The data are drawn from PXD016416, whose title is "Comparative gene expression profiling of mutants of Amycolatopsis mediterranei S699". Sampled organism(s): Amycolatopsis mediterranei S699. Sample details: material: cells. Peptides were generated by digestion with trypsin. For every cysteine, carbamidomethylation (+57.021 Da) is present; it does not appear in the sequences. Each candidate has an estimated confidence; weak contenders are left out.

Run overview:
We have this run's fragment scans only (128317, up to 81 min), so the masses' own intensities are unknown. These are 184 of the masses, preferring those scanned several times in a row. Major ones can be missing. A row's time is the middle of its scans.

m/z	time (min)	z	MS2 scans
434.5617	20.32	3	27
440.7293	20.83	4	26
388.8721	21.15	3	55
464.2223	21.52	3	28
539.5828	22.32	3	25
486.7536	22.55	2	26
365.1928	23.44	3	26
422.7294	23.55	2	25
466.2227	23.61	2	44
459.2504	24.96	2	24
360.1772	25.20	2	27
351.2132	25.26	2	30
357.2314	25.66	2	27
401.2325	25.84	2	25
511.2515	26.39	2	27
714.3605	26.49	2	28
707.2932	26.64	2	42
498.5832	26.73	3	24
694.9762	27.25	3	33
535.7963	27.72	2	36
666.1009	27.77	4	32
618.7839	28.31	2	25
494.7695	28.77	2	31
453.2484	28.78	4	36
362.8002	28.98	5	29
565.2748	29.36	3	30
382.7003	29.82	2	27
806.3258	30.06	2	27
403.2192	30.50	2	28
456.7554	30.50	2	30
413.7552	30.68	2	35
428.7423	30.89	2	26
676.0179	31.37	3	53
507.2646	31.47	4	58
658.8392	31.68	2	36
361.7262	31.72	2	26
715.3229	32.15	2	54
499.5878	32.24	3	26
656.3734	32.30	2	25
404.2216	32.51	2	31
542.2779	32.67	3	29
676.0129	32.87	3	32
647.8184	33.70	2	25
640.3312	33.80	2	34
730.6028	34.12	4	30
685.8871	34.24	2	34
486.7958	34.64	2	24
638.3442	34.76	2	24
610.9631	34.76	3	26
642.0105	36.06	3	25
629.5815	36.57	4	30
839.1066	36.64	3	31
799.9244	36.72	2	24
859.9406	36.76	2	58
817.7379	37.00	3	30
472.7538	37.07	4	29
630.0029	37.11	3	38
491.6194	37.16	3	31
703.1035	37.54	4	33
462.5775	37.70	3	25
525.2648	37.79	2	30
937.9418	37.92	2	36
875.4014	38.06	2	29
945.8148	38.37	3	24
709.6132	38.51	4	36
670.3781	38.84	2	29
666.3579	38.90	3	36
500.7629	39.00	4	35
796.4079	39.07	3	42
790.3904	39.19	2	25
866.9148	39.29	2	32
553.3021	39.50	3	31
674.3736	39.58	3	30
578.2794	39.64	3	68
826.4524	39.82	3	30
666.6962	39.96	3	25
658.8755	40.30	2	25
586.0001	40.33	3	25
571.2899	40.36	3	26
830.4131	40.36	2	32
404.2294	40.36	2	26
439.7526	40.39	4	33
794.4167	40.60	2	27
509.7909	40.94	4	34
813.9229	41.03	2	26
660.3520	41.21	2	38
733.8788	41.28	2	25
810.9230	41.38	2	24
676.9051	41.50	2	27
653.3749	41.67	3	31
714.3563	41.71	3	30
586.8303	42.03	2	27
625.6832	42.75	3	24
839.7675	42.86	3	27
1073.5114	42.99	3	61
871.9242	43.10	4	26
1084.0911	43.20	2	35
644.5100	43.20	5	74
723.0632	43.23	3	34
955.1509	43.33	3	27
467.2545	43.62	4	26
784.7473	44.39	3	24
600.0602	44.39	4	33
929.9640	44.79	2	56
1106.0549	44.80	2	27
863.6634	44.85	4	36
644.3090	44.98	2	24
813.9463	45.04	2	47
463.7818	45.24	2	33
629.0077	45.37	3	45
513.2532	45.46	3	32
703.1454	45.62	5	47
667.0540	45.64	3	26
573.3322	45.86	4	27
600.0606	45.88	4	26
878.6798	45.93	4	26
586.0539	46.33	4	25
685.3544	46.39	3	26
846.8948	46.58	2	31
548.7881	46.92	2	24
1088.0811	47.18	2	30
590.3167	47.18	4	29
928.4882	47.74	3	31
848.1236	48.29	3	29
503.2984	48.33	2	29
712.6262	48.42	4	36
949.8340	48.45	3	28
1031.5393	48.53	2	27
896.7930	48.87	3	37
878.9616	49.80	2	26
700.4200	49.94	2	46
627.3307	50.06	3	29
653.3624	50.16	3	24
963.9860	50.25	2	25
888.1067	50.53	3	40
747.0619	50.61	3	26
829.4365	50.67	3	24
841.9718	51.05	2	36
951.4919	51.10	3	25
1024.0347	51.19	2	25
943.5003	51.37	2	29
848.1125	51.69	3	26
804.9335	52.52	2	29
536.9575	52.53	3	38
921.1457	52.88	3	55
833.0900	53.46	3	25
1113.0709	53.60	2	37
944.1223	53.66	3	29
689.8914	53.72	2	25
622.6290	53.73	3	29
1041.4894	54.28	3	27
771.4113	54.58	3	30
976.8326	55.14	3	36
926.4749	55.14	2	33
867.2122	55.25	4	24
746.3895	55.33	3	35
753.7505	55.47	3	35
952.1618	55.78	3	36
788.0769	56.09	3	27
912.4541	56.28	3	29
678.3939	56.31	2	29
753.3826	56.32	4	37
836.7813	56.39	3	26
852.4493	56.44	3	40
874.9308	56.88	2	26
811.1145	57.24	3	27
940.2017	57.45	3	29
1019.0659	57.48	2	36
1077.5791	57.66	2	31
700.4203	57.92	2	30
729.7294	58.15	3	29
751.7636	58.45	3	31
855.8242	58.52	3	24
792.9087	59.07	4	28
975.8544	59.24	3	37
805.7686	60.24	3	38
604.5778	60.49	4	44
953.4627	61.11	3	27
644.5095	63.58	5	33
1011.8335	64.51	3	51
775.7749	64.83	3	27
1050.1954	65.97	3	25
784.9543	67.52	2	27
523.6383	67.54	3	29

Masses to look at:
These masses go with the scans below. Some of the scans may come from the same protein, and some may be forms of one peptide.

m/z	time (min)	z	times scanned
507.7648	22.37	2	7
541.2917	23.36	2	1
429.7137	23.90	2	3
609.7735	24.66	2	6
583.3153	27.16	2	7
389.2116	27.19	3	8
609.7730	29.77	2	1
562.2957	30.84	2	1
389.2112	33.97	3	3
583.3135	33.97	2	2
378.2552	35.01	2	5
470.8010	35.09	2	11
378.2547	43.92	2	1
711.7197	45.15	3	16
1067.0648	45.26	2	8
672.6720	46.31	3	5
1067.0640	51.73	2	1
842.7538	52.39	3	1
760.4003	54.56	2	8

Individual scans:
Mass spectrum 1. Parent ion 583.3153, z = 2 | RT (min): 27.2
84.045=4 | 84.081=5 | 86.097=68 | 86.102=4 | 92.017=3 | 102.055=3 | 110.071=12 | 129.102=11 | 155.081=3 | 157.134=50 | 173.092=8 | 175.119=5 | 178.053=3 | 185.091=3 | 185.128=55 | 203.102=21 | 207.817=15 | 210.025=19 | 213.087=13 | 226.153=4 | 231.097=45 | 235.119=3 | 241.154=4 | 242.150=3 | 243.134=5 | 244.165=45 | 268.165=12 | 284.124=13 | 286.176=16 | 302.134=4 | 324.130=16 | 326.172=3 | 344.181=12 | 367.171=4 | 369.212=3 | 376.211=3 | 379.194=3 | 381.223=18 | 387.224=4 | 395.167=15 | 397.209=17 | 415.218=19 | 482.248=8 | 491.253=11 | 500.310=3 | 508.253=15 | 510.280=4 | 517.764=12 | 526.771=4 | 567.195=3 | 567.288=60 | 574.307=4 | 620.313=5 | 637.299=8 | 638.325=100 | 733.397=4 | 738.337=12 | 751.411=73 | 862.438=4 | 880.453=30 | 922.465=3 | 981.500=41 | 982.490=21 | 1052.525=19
Candidates, best first:
1) LATELAGEHPK (near certain)
Matched peaks: 84.045 [imm E-18] | 84.081 [imm K-17] | 86.097 [imm L/I] | 102.055 [imm E] | 110.071 [imm H] | 129.102 [y1-18] | 155.081 [int. AT-18] | 157.134 [a2] | 173.092 [int. AT] | 185.128 [b2] | 203.102 [int. TE-28] | 213.087 [int. TE-18] | 226.153 [y2-18] | 231.097 [int. TE] | 235.119 [int. HP] | 242.150 [int. LAG] | 243.134 [int. EL] | 244.165 [y2] | 268.165 [b3-18] | 284.124 [int. ATE-18] | 286.176 [b3] | 302.134 [int. ATE] | 324.130 [int. GEH] | 326.172 [int. TEL-18] | 344.181 [int. TEL] | 376.211 [y7^2] | 381.223 [y3] | 387.224 [a4] | 395.167 [int. AGEH] | 397.209 [b4-18] | 415.218 [b4] | 482.248 [y9-18^2] | 491.253 [y9^2] | 517.764 [y10-18^2] | 526.771 [y10^2] | 567.288 [y5] | 574.307 [precursor-18^2] | 620.313 [y6-18] | 638.325 [y6] | 733.397 [y7-18] | 751.411 [y7] | 862.438 [y8-18] | 880.453 [y8] | 922.465 [b9] | 981.500 [y9] | 1052.525 [y10]

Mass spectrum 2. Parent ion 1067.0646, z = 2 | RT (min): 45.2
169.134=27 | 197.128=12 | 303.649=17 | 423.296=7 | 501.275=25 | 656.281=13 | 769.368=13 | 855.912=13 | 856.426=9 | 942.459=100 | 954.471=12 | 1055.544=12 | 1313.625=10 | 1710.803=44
Candidates, best first:
1) LLPVPSNVEEIPNTEPGATR (very likely)
Matched peaks: 169.134 [int. PV-28] | 197.128 [int. PV] | 423.296 [b4] | 501.275 [y5] | 656.281 [int. PSNVEE] | 855.912 [y16^2] | 942.459 [y9] | 1055.544 [y10] | 1313.625 [y12]

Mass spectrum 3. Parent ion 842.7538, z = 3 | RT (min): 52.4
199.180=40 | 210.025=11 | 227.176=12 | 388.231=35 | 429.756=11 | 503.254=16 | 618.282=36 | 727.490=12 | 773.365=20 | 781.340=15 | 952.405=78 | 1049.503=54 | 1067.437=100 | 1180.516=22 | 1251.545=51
Candidates, best first:
1) ILTTAVYDGDLIAIDGNYDDVNR (very likely)
Matched peaks: 199.180 [a2] | 227.176 [b2] | 388.231 [y3] | 503.254 [y4] | 618.282 [y5] | 781.340 [y6] | 952.405 [y8] | 1049.503 [b10] | 1067.437 [y9] | 1180.516 [y10] | 1251.545 [y11]

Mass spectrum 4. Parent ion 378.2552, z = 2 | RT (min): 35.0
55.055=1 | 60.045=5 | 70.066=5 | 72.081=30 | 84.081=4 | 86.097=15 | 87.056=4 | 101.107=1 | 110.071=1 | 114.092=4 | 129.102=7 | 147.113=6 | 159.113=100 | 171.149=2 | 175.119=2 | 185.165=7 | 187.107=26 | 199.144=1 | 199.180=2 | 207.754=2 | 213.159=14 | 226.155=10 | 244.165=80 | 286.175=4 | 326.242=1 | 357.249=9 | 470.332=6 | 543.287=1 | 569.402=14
Candidates, best first:
1) SVVLIPK (near certain)
Matched peaks: 60.045 [a1] | 70.066 [imm P] | 72.081 [imm V] | 84.081 [imm K-17] | 86.097 [imm L/I] | 101.107 [imm K] | 129.102 [y1-18] | 147.113 [y1] | 159.113 [a2] | 171.149 [int. VV-28] | 185.165 [int. VL-28] | 187.107 [b2] | 199.144 [int. VV] | 213.159 [int. VL] | 226.155 [y2-18] | 244.165 [y2] | 286.175 [b3] | 326.242 [int. VLI] | 357.249 [y3] | 470.332 [y4] | 569.402 [y5]

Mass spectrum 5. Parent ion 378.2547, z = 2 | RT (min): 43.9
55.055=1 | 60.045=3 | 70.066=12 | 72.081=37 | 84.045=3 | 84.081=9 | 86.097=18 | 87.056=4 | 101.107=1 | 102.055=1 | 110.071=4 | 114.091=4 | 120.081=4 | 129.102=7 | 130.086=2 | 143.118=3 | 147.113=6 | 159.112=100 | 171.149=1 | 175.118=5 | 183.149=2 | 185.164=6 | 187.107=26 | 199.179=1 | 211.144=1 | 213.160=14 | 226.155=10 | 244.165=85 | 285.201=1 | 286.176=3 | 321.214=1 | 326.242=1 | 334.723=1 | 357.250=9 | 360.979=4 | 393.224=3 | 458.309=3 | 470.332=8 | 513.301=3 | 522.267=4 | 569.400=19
The same precursor as scan 4, but 9 min later. The peaks in common include that scan's b2, b3, y1, y2, y3, y4 and y5.
Candidates, best first:
1) SVVLIPK (near certain)
Matched peaks: 60.045 [a1] | 70.066 [imm P] | 72.081 [imm V] | 84.081 [imm K-17] | 86.097 [imm L/I] | 101.107 [imm K] | 129.102 [y1-18] | 130.086 [y1-17] | 147.113 [y1] | 159.112 [a2] | 183.149 [int. IP-28] | 185.164 [int. VL-28] | 187.107 [b2] | 211.144 [int. IP] | 213.160 [int. VL] | 226.155 [y2-18] | 244.165 [y2] | 285.201 [y5^2] | 286.176 [b3] | 326.242 [int. VLI] | 357.250 [y3] | 470.332 [y4] | 569.400 [y5]

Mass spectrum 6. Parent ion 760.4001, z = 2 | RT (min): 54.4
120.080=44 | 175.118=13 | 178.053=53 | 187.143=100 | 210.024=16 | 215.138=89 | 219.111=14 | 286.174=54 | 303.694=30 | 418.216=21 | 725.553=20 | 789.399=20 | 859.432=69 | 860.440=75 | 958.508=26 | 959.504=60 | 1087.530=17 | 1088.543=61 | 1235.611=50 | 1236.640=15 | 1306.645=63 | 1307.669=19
Candidates, best first:
1) TLAFEVAEQLGWR (near certain)
Matched peaks: 120.080 [imm F] | 175.118 [y1] | 187.143 [a2] | 215.138 [b2] | 219.111 [int. AF] | 286.174 [b3] | 418.216 [y3] | 859.432 [y7] | 860.440 [y7 iso1] | 958.508 [y8]

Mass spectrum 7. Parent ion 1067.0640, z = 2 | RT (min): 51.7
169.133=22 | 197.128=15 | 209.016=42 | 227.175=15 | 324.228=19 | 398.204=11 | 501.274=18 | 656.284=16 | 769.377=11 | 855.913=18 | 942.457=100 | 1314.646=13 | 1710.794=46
Same precursor as scan 2, but 7 min later. Shared peaks include scan 2's y5, y9 and y16^2.
Candidates, best first:
1) LLPVPSNVEEIPNTEPGATR (very likely)
Matched peaks: 169.133 [int. PV-28] | 197.128 [int. PV] | 227.175 [b2] | 324.228 [b3] | 398.204 [int. VPSN] | 501.274 [y5] | 656.284 [int. PSNVEE] | 855.913 [y16^2] | 942.457 [y9]

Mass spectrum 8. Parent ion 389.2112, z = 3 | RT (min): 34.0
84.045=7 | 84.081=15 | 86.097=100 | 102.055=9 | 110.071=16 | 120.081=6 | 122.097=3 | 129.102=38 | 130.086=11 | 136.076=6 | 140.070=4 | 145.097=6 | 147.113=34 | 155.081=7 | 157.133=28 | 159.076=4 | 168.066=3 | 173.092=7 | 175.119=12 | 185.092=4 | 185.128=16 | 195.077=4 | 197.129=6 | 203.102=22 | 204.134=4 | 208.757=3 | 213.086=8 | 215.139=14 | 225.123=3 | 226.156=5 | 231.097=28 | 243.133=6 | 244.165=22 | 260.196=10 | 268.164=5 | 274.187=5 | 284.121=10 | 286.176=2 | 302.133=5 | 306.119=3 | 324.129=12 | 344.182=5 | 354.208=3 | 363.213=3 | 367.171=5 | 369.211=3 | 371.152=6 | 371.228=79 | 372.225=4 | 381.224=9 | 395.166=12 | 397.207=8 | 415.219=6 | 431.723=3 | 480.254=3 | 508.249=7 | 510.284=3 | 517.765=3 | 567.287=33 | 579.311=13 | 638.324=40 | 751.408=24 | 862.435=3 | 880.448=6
Same neutral mass as scan 1, in a different charge state, but 7 min later. Shared peaks include that scan's b3, b4, y2, y3, y5, y6, y7 and y8.
Candidates, best first:
1) LATELAGEHPK (near certain)
Matched peaks: 84.045 [imm E-18] | 84.081 [imm K-17] | 86.097 [imm L/I] | 102.055 [imm E] | 110.071 [imm H] | 129.102 [y1-18] | 130.086 [y1-17] | 145.097 [int. AT-28] | 147.113 [y1] | 155.081 [int. AT-18] | 157.133 [a2] | 173.092 [int. AT] | 185.128 [b2] | 203.102 [int. TE-28] | 213.086 [int. TE-18] | 215.139 [int. EL-28] | 225.123 [int. EL-18] | 226.156 [y2-18] | 231.097 [int. TE] | 243.133 [int. EL] | 244.165 [y2] | 268.164 [b3-18] | 286.176 [b3] | 302.133 [int. ATE] | 306.119 [int. GEH-18] | 324.129 [int. GEH] | 344.182 [int. TEL] | 363.213 [y3-18] | 381.224 [y3] | 395.166 [int. AGEH] | 397.207 [b4-18] | 415.219 [b4] | 431.723 [y8-18^2] | 517.765 [y10-18^2] | 567.287 [y5] | 638.324 [y6] | 751.408 [y7] | 862.435 [y8-18] | 880.448 [y8]

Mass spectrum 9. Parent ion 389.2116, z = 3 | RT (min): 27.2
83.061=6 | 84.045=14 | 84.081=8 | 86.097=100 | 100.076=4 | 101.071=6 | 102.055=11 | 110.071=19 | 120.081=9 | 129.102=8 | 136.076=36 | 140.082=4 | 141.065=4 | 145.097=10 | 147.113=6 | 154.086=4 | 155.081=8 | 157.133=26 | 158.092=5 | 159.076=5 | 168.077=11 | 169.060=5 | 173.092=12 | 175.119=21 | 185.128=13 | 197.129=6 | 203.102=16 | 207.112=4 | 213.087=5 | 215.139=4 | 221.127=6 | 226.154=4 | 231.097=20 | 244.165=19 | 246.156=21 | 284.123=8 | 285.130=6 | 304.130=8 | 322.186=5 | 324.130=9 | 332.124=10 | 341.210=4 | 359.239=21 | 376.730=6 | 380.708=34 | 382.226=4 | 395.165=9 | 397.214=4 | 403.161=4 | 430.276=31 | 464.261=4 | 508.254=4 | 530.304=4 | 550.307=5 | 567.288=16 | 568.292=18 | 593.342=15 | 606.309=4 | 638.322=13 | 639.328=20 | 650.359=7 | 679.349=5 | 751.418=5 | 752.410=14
Same precursor as scan 8, but 7 min earlier. The peaks in common include that scan's b2, y1, y2, y5 and y6.
Candidates, best first:
1) LATELAGEHPK (near certain)
Matched peaks: 84.045 [imm E-18] | 84.081 [imm K-17] | 86.097 [imm L/I] | 102.055 [imm E] | 110.071 [imm H] | 129.102 [y1-18] | 147.113 [y1] | 157.133 [a2] | 185.128 [b2] | 226.154 [y2-18] | 244.165 [y2] | 324.130 [int. GEH] | 395.165 [int. AGEH] | 567.288 [y5] | 638.322 [y6]

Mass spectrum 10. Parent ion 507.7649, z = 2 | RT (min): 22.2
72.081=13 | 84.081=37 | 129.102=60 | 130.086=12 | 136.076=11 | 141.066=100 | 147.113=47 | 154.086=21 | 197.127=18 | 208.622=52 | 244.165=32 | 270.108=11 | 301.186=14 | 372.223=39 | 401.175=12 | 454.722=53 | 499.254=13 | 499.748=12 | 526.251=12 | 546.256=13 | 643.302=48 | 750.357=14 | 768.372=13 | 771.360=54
Candidates, best first:
1) REDIEAGPK (near certain)
Matched peaks: 84.081 [imm K-17] | 129.102 [y1-18] | 130.086 [y1-17] | 147.113 [y1] | 244.165 [y2] | 301.186 [y3] | 372.223 [y4] | 401.175 [b3] | 499.254 [precursor-17^2] | 643.302 [b5] | 771.360 [b7]

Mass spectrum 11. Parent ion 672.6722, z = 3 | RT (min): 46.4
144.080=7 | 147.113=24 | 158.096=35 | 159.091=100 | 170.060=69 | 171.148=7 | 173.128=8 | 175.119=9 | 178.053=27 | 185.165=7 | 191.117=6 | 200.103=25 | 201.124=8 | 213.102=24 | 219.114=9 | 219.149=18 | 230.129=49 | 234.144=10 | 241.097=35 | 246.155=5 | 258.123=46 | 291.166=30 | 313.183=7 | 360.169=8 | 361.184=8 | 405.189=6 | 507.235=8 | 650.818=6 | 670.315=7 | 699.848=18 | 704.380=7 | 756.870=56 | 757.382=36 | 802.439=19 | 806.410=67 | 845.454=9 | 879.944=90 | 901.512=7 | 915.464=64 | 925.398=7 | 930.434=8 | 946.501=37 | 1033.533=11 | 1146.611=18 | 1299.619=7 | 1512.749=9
Candidates, best first:
1) WAFVNVNVRPYYSEGSK (near certain)
Matched peaks: 147.113 [y1] | 159.091 [imm W] | 191.117 [int. AF-28] | 219.114 [int. AF] | 230.129 [a2] | 234.144 [y2] | 258.123 [b2] | 291.166 [y3] | 361.184 [int. FVN] | 405.189 [b3] | 507.235 [y5] | 670.315 [y6] | 699.848 [y12^2] | 756.870 [y13^2] | 806.410 [y14^2] | 879.944 [y15^2] | 915.464 [y16^2] | 930.434 [y8] | 1299.619 [y11] | 1512.749 [y13]

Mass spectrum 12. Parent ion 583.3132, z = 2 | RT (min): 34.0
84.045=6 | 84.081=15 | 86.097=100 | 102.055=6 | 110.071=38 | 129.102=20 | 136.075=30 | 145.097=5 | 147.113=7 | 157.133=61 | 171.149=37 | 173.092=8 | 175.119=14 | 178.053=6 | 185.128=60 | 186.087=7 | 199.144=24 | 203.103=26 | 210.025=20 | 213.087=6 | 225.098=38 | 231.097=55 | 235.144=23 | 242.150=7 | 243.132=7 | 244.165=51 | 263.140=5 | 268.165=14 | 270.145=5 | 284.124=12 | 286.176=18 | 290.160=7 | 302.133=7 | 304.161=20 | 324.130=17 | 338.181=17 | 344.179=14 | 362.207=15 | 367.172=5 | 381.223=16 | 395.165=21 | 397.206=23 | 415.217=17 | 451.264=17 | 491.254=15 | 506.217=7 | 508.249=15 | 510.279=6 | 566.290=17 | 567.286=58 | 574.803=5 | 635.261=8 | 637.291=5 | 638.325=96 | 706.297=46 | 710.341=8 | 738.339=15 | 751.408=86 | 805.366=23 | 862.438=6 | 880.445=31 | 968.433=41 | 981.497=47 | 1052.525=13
The same neutral mass as scan 8, in a different charge state and at about the same time. Recurring here: scan 8's b4, y1, y2, y3, y5, y6, y7 and y8.
Candidates, best first:
1) LATELAGEHPK (near certain)
Matched peaks: 84.045 [imm E-18] | 84.081 [imm K-17] | 86.097 [imm L/I] | 102.055 [imm E] | 110.071 [imm H] | 129.102 [y1-18] | 145.097 [int. AT-28] | 147.113 [y1] | 157.133 [a2] | 173.092 [int. AT] | 185.128 [b2] | 203.103 [int. TE-28] | 213.087 [int. TE-18] | 231.097 [int. TE] | 242.150 [int. LAG] | 243.132 [int. EL] | 244.165 [y2] | 268.165 [b3-18] | 284.124 [int. ATE-18] | 286.176 [b3] | 302.133 [int. ATE] | 324.130 [int. GEH] | 344.179 [int. TEL] | 381.223 [y3] | 395.165 [int. AGEH] | 397.206 [b4-18] | 415.217 [b4] | 491.254 [y9^2] | 567.286 [y5] | 574.803 [precursor-17^2] | 638.325 [y6] | 751.408 [y7] | 862.438 [y8-18] | 880.445 [y8] | 981.497 [y9] | 1052.525 [y10]
Another precursor seems to contribute: VVYVAESDER (2+), giving 175.119 [y1] | 199.144 [b2] | 304.161 [y2] | 362.207 [b3] | 506.217 [y4] | 635.261 [y5] | 706.297 [y6] | 805.366 [y7] | 968.433 [y8]

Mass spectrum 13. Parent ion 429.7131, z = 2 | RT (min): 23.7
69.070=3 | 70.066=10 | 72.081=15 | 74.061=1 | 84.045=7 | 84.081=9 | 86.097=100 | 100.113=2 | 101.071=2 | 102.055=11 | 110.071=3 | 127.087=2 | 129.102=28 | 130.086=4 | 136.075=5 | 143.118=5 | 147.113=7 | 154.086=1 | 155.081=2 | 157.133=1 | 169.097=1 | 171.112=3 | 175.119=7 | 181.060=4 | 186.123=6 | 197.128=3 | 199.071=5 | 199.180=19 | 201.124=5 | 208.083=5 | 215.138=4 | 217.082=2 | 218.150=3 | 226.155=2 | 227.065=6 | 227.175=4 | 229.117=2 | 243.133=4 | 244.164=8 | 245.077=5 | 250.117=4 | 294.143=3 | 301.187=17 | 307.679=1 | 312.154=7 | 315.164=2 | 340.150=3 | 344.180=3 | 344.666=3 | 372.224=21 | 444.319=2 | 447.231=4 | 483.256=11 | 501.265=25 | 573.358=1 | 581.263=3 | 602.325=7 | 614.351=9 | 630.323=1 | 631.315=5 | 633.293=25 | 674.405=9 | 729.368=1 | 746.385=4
Relative to scan 10, this peptide measures about 156.10 Da lighter. Shared peaks include that scan's y1, y2, y3 and y4. Shifted by that mass: that scan's b3 to 245.077 (b2 here).
Candidates, best first:
1) EDIEAGPK (near certain)
Matched peaks: 70.066 [imm P] | 84.045 [imm E-18] | 84.081 [imm K-17] | 86.097 [imm L/I] | 102.055 [a1] | 127.087 [int. GP-28] | 129.102 [y1-18] | 130.086 [y1-17] | 147.113 [y1] | 155.081 [int. GP] | 201.124 [int. DI-28] | 215.138 [int. IE-28] | 217.082 [a2] | 226.155 [y2-18] | 227.065 [b2-18] | 229.117 [int. DI] | 243.133 [int. IE] | 244.164 [y2] | 245.077 [b2] | 301.187 [y3] | 307.679 [y6^2] | 340.150 [b3-18] | 372.224 [y4] | 483.256 [y5-18] | 501.265 [y5] | 614.351 [y6]

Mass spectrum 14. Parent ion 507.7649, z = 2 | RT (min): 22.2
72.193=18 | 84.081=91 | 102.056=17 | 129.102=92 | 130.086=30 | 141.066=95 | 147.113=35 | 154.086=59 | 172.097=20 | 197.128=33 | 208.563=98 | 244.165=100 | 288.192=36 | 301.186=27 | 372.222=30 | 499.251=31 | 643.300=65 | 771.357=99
The same precursor as scan 10 and at about the same time. The peaks in common include scan 10's b5, b7, y1, y2, y3 and y4.
Candidates, best first:
1) REDIEAGPK (near certain)
Matched peaks: 84.081 [imm K-17] | 102.056 [imm E] | 129.102 [y1-18] | 130.086 [y1-17] | 147.113 [y1] | 244.165 [y2] | 301.186 [y3] | 372.222 [y4] | 499.251 [precursor-17^2] | 643.300 [b5] | 771.357 [b7]

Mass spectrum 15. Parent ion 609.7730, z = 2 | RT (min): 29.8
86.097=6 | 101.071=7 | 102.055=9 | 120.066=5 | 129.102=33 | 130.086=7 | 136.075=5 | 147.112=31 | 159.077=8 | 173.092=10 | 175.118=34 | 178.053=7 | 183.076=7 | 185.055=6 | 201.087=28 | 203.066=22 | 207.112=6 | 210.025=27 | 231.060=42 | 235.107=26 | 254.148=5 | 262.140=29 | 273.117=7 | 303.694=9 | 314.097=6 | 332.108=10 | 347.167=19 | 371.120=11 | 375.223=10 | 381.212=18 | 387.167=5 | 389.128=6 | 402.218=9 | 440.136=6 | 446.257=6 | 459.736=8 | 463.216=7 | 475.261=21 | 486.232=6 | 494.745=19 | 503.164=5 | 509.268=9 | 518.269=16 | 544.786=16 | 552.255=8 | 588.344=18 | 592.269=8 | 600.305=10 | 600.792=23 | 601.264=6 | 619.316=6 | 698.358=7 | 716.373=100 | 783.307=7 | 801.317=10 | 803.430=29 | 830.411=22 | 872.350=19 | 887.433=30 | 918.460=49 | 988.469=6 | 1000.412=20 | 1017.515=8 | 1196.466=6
Candidates, best first:
1) DDTGNPTHSFK (near certain)
Matched peaks: 129.102 [y1-18] | 130.086 [y1-17] | 147.112 [y1] | 203.066 [a2] | 231.060 [b2] | 273.117 [int. TGN] | 314.097 [b3-18] | 332.108 [b3] | 371.120 [b4-18] | 381.212 [y3] | 389.128 [b4] | 486.232 [y9-17^2] | 494.745 [y9^2] | 518.269 [y4] | 552.255 [y10^2] | 601.264 [precursor-17^2] | 619.316 [y5] | 698.358 [y6-18] | 716.373 [y6] | 830.411 [y7] | 887.433 [y8]

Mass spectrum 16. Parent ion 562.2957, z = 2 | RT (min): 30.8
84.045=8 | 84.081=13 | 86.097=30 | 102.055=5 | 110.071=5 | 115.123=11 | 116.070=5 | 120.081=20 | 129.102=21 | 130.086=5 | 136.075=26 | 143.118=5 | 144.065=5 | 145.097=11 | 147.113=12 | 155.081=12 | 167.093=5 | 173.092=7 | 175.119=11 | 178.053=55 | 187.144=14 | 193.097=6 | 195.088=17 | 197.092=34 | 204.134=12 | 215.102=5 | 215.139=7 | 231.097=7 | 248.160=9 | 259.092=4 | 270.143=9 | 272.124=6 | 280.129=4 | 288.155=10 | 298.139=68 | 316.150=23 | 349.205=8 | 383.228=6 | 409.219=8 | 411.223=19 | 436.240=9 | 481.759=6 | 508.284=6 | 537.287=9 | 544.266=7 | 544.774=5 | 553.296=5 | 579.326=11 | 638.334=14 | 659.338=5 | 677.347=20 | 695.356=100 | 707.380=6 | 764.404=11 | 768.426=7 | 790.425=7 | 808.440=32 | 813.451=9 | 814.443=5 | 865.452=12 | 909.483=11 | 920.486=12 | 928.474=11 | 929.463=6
Candidates, best first:
1) [+42.0106]-TATLGTTSTTK (near certain)
Matched peaks: 84.081 [imm K-17] | 86.097 [imm L/I] | 116.070 [a1] | 129.102 [y1-18] | 130.086 [y1-17] | 144.065 [b1] | 145.097 [int. AT-28] | 147.113 [y1] | 155.081 [int. AT-18] | 173.092 [int. AT] | 187.144 [int. TL-28] | 197.092 [b2-18] | 215.102 [b2] | 215.139 [int. TL] | 248.160 [y2] | 288.155 [a3] | 298.139 [b3-18] | 316.150 [b3] | 349.205 [y3] | 411.223 [b4-18] | 436.240 [y4] | 481.759 [y10-18^2] | 537.287 [y5] | 638.334 [y6] | 677.347 [y7-18] | 695.356 [y7] | 790.425 [y8-18] | 808.440 [y8] | 909.483 [y9]

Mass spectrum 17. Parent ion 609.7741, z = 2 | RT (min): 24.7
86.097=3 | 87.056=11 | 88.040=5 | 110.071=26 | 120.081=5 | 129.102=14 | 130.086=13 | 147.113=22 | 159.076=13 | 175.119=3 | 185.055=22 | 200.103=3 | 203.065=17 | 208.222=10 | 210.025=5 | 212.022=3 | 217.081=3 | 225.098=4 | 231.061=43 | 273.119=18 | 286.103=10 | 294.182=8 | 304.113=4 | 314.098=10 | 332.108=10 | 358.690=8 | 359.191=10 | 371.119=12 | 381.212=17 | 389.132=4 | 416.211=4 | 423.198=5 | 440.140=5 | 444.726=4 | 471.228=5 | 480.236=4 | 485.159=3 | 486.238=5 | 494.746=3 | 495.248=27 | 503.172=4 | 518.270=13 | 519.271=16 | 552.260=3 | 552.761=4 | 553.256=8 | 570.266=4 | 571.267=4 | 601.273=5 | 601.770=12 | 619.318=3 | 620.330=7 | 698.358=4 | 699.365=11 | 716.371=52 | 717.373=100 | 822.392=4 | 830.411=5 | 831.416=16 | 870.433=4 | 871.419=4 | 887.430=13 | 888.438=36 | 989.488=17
The same precursor as scan 15, but 5 min earlier. Recurring here: that scan's y3, y4, y5, y6, y7, y8, y9^2 and y10^2.
Candidates, best first:
1) DDTGNPTHSFK (near certain)
Matched peaks: 87.056 [imm N] | 88.040 [a1] | 110.071 [imm H] | 120.081 [imm F] | 129.102 [y1-18] | 130.086 [y1-17] | 147.113 [y1] | 159.076 [int. TG] | 203.065 [a2] | 217.081 [int. DT] | 225.098 [int. HS] | 231.061 [b2] | 273.119 [int. TGN] | 294.182 [y2] | 304.113 [a3] | 314.098 [b3-18] | 332.108 [b3] | 358.690 [y6^2] | 371.119 [b4-18] | 381.212 [y3] | 389.132 [b4] | 423.198 [int. PTHS] | 485.159 [b5-18] | 494.746 [y9^2] | 503.172 [b5] | 518.270 [y4] | 552.260 [y10^2] | 552.761 [y10^2 iso1] | 570.266 [int. PTHSF] | 619.318 [y5] | 698.358 [y6-18] | 716.371 [y6] | 830.411 [y7] | 887.430 [y8]

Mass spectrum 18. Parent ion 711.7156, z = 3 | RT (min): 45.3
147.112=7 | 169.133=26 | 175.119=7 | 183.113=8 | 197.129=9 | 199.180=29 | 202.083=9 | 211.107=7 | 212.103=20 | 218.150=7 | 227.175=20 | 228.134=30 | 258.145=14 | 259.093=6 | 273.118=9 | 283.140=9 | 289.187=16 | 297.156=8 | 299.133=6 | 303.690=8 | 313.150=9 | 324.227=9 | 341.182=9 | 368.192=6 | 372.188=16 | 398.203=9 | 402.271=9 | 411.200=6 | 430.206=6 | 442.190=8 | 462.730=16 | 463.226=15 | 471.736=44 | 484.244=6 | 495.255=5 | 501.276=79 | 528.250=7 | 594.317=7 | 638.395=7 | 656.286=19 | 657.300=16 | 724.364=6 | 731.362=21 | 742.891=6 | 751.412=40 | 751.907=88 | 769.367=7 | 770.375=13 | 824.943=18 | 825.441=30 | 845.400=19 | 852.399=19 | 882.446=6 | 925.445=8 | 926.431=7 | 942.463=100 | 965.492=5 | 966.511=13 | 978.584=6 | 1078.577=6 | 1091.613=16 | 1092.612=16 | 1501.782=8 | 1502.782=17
The same neutral mass as scan 7, in a different charge state, but 6 min earlier. The peaks in common include that scan's b2, b3, y5 and y9.
Candidates, best first:
1) LLPVPSNVEEIPNTEPGATR (very likely)
Matched peaks: 175.119 [y1] | 199.180 [a2] | 227.175 [b2] | 299.133 [int. PSN] | 313.150 [int. PNT] | 324.227 [b3] | 398.203 [int. VPSN] | 442.190 [int. PNTE] | 462.730 [y9-18^2] | 463.226 [y9-17^2] | 471.736 [y9^2] | 484.244 [y5-17] | 495.255 [int. PVPSN] | 501.276 [y5] | 656.286 [int. PSNVEE] | 731.362 [y7] | 845.400 [y8] | 925.445 [y9-17] | 942.463 [y9] | 1078.577 [b10]
Another precursor seems to contribute: INSAVFPGQQGGPLEHVIAAK (3+), giving 147.112 [y1] | 218.150 [y2] | 228.134 [b2] | 289.187 [y3] | 402.271 [y4] | 638.395 [y6] | 1091.613 [y11]

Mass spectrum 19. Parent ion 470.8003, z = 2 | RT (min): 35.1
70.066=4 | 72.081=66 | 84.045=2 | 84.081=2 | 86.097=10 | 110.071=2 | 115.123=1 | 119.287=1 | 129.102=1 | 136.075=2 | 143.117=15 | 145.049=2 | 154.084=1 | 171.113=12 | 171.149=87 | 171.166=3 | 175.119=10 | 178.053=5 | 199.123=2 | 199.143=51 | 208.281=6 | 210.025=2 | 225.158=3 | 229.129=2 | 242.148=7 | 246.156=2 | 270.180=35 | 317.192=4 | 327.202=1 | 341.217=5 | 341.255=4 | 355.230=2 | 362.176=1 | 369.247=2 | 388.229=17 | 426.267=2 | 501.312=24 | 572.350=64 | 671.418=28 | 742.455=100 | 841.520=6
Candidates, best first:
1) VVAVALAAAR (near certain)
Matched peaks: 72.081 [imm V] | 86.097 [imm L/I] | 143.117 [int. VA-28] | 171.113 [int. VA] | 171.149 [a2] | 175.119 [y1] | 199.143 [b2] | 229.129 [y2-17] | 242.148 [int. AVA] | 246.156 [y2] | 270.180 [b3] | 317.192 [y3] | 327.202 [int. ALAA] | 341.217 [int. VAVA] | 341.255 [a4] | 355.230 [int. AVAL] | 369.247 [b4] | 388.229 [y4] | 501.312 [y5] | 572.350 [y6] | 671.418 [y7] | 742.455 [y8] | 841.520 [y9]

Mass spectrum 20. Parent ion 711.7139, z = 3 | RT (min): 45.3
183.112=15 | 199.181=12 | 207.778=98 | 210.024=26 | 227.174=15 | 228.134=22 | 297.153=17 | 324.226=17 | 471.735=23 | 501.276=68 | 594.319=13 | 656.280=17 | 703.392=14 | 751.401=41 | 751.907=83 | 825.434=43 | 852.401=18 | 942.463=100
Same precursor as scan 18 and at about the same time. Shared peaks include scan 18's b2, b3, y5, y9 and y9^2.
Candidates, best first:
1) LLPVPSNVEEIPNTEPGATR (toss-up)
Matched peaks: 199.181 [a2] | 227.174 [b2] | 324.226 [b3] | 471.735 [y9^2] | 501.276 [y5] | 594.319 [int. PVPSNV] | 942.463 [y9]

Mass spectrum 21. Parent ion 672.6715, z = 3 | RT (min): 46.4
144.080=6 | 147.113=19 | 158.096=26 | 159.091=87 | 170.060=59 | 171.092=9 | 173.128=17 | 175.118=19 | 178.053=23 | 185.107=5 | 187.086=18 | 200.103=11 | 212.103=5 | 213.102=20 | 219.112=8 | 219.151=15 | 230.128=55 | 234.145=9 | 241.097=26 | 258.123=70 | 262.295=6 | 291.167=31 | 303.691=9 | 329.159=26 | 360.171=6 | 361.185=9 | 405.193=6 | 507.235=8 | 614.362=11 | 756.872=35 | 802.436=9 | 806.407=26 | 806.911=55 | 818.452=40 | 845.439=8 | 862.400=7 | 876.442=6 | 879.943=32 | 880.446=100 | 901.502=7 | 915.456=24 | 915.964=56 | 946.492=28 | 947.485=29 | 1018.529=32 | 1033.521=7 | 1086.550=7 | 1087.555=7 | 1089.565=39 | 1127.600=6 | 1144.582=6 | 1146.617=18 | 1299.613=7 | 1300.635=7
Same precursor as scan 11 and at about the same time. Shared peaks include that scan's y2, y3, y5, y11, y13^2, y14^2, y15^2 and y16^2.
Candidates, best first:
1) WAFVNVNVRPYYSEGSK (near certain)
Matched peaks: 147.113 [y1] | 159.091 [imm W] | 230.128 [a2] | 234.145 [y2] | 258.123 [b2] | 291.167 [y3] | 361.185 [int. FVN] | 405.193 [b3] | 507.235 [y5] | 756.872 [y13^2] | 806.407 [y14^2] | 879.943 [y15^2] | 915.456 [y16^2] | 1299.613 [y11]

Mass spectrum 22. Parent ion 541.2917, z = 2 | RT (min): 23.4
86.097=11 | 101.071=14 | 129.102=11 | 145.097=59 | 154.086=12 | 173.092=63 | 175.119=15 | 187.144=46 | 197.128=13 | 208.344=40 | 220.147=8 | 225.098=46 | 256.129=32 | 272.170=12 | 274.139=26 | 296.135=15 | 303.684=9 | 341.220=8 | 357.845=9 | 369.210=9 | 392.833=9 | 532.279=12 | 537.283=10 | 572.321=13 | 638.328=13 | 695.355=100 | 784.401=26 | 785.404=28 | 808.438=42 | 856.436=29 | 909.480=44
Against scan 16, this peptide measures about 42.01 Da lighter. The peaks in common include that scan's y5, y6, y7, y8 and y9. Moved by the same mass: that scan's b2 to 173.092, b3 to 274.139.
Candidates, best first:
1) TATLGTTSTTK (near certain)
Matched peaks: 86.097 [imm L/I] | 129.102 [y1-18] | 145.097 [a2] | 173.092 [b2] | 256.129 [b3-18] | 274.139 [b3] | 369.210 [b4-18] | 532.279 [precursor-18^2] | 537.283 [y5] | 638.328 [y6] | 695.355 [y7] | 808.438 [y8] | 909.480 [y9]

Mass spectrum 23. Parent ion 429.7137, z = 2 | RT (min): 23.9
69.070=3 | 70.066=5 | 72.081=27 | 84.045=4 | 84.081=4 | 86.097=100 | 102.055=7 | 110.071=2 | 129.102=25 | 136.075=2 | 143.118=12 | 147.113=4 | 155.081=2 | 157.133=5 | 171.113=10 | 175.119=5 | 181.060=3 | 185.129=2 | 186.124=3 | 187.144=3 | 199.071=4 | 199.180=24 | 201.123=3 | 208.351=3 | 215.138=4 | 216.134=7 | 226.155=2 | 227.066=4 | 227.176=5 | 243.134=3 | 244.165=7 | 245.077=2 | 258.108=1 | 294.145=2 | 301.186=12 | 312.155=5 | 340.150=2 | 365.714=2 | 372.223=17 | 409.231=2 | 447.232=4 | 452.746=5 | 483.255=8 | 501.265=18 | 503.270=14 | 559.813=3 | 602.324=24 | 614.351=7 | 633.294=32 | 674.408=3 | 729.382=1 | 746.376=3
Same precursor as scan 13 and at about the same time. The peaks in common include that scan's b2, y1, y2, y3, y4, y5 and y6.
Candidates, best first:
1) EDIEAGPK (near certain)
Matched peaks: 70.066 [imm P] | 84.045 [imm E-18] | 84.081 [imm K-17] | 86.097 [imm L/I] | 102.055 [a1] | 129.102 [y1-18] | 147.113 [y1] | 155.081 [int. GP] | 215.138 [int. IE-28] | 226.155 [y2-18] | 227.066 [b2-18] | 243.134 [int. IE] | 244.165 [y2] | 245.077 [b2] | 258.108 [int. EAG] | 301.186 [y3] | 340.150 [b3-18] | 372.223 [y4] | 483.255 [y5-18] | 501.265 [y5] | 614.351 [y6] | 729.382 [y7]

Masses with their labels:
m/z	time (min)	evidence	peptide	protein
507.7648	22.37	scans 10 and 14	REDIEAGPK	Threonine synthase (A0A9R0P324)
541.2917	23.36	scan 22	TATLGTTSTTK	Threonine synthase (A0A9R0P324)
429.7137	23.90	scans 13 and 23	EDIEAGPK	Threonine synthase (A0A9R0P324)
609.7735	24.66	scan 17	DDTGNPTHSFK	Threonine synthase (A0A9R0P324)
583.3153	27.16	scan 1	LATELAGEHPK	Threonine synthase (A0A9R0P324)
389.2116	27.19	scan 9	LATELAGEHPK	Threonine synthase (A0A9R0P324)
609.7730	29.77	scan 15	DDTGNPTHSFK	Threonine synthase (A0A9R0P324)
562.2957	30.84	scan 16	[+42.0106]-TATLGTTSTTK	Threonine synthase (A0A9R0P324)
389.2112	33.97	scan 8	LATELAGEHPK	Threonine synthase (A0A9R0P324)
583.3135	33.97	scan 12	LATELAGEHPK	Threonine synthase (A0A9R0P324)
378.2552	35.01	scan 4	SVVLIPK	Threonine synthase (A0A9R0P324)
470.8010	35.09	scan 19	VVAVALAAAR	Threonine synthase (A0A9R0P324)
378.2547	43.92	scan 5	SVVLIPK	Threonine synthase (A0A9R0P324)
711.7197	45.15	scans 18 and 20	LLPVPSNVEEIPNTEPGATR	Threonine synthase (A0A9R0P324)
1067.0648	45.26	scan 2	LLPVPSNVEEIPNTEPGATR	Threonine synthase (A0A9R0P324)
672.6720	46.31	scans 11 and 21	WAFVNVNVRPYYSEGSK	Threonine synthase (A0A9R0P324)
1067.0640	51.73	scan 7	LLPVPSNVEEIPNTEPGATR	Threonine synthase (A0A9R0P324)
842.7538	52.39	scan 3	ILTTAVYDGDLIAIDGNYDDVNR	Threonine synthase (A0A9R0P324)
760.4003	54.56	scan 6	TLAFEVAEQLGWR	Threonine synthase (A0A9R0P324)

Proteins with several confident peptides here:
- Scans 1, 2, 3, 4, 5, 6, 7, 8, 9, 10, 11, 12, 13, 14, 15, 16, 17, 18, 19, 21, 22 and 23: 11 peptides of Threonine synthase (RAM_34305, A0A9R0P324). These scans cover residues 2-12, 57-65, 73-92, 112-122, 125-134, 164-170 and 177-240 of its 421 residues. Scan 20 may belong here too.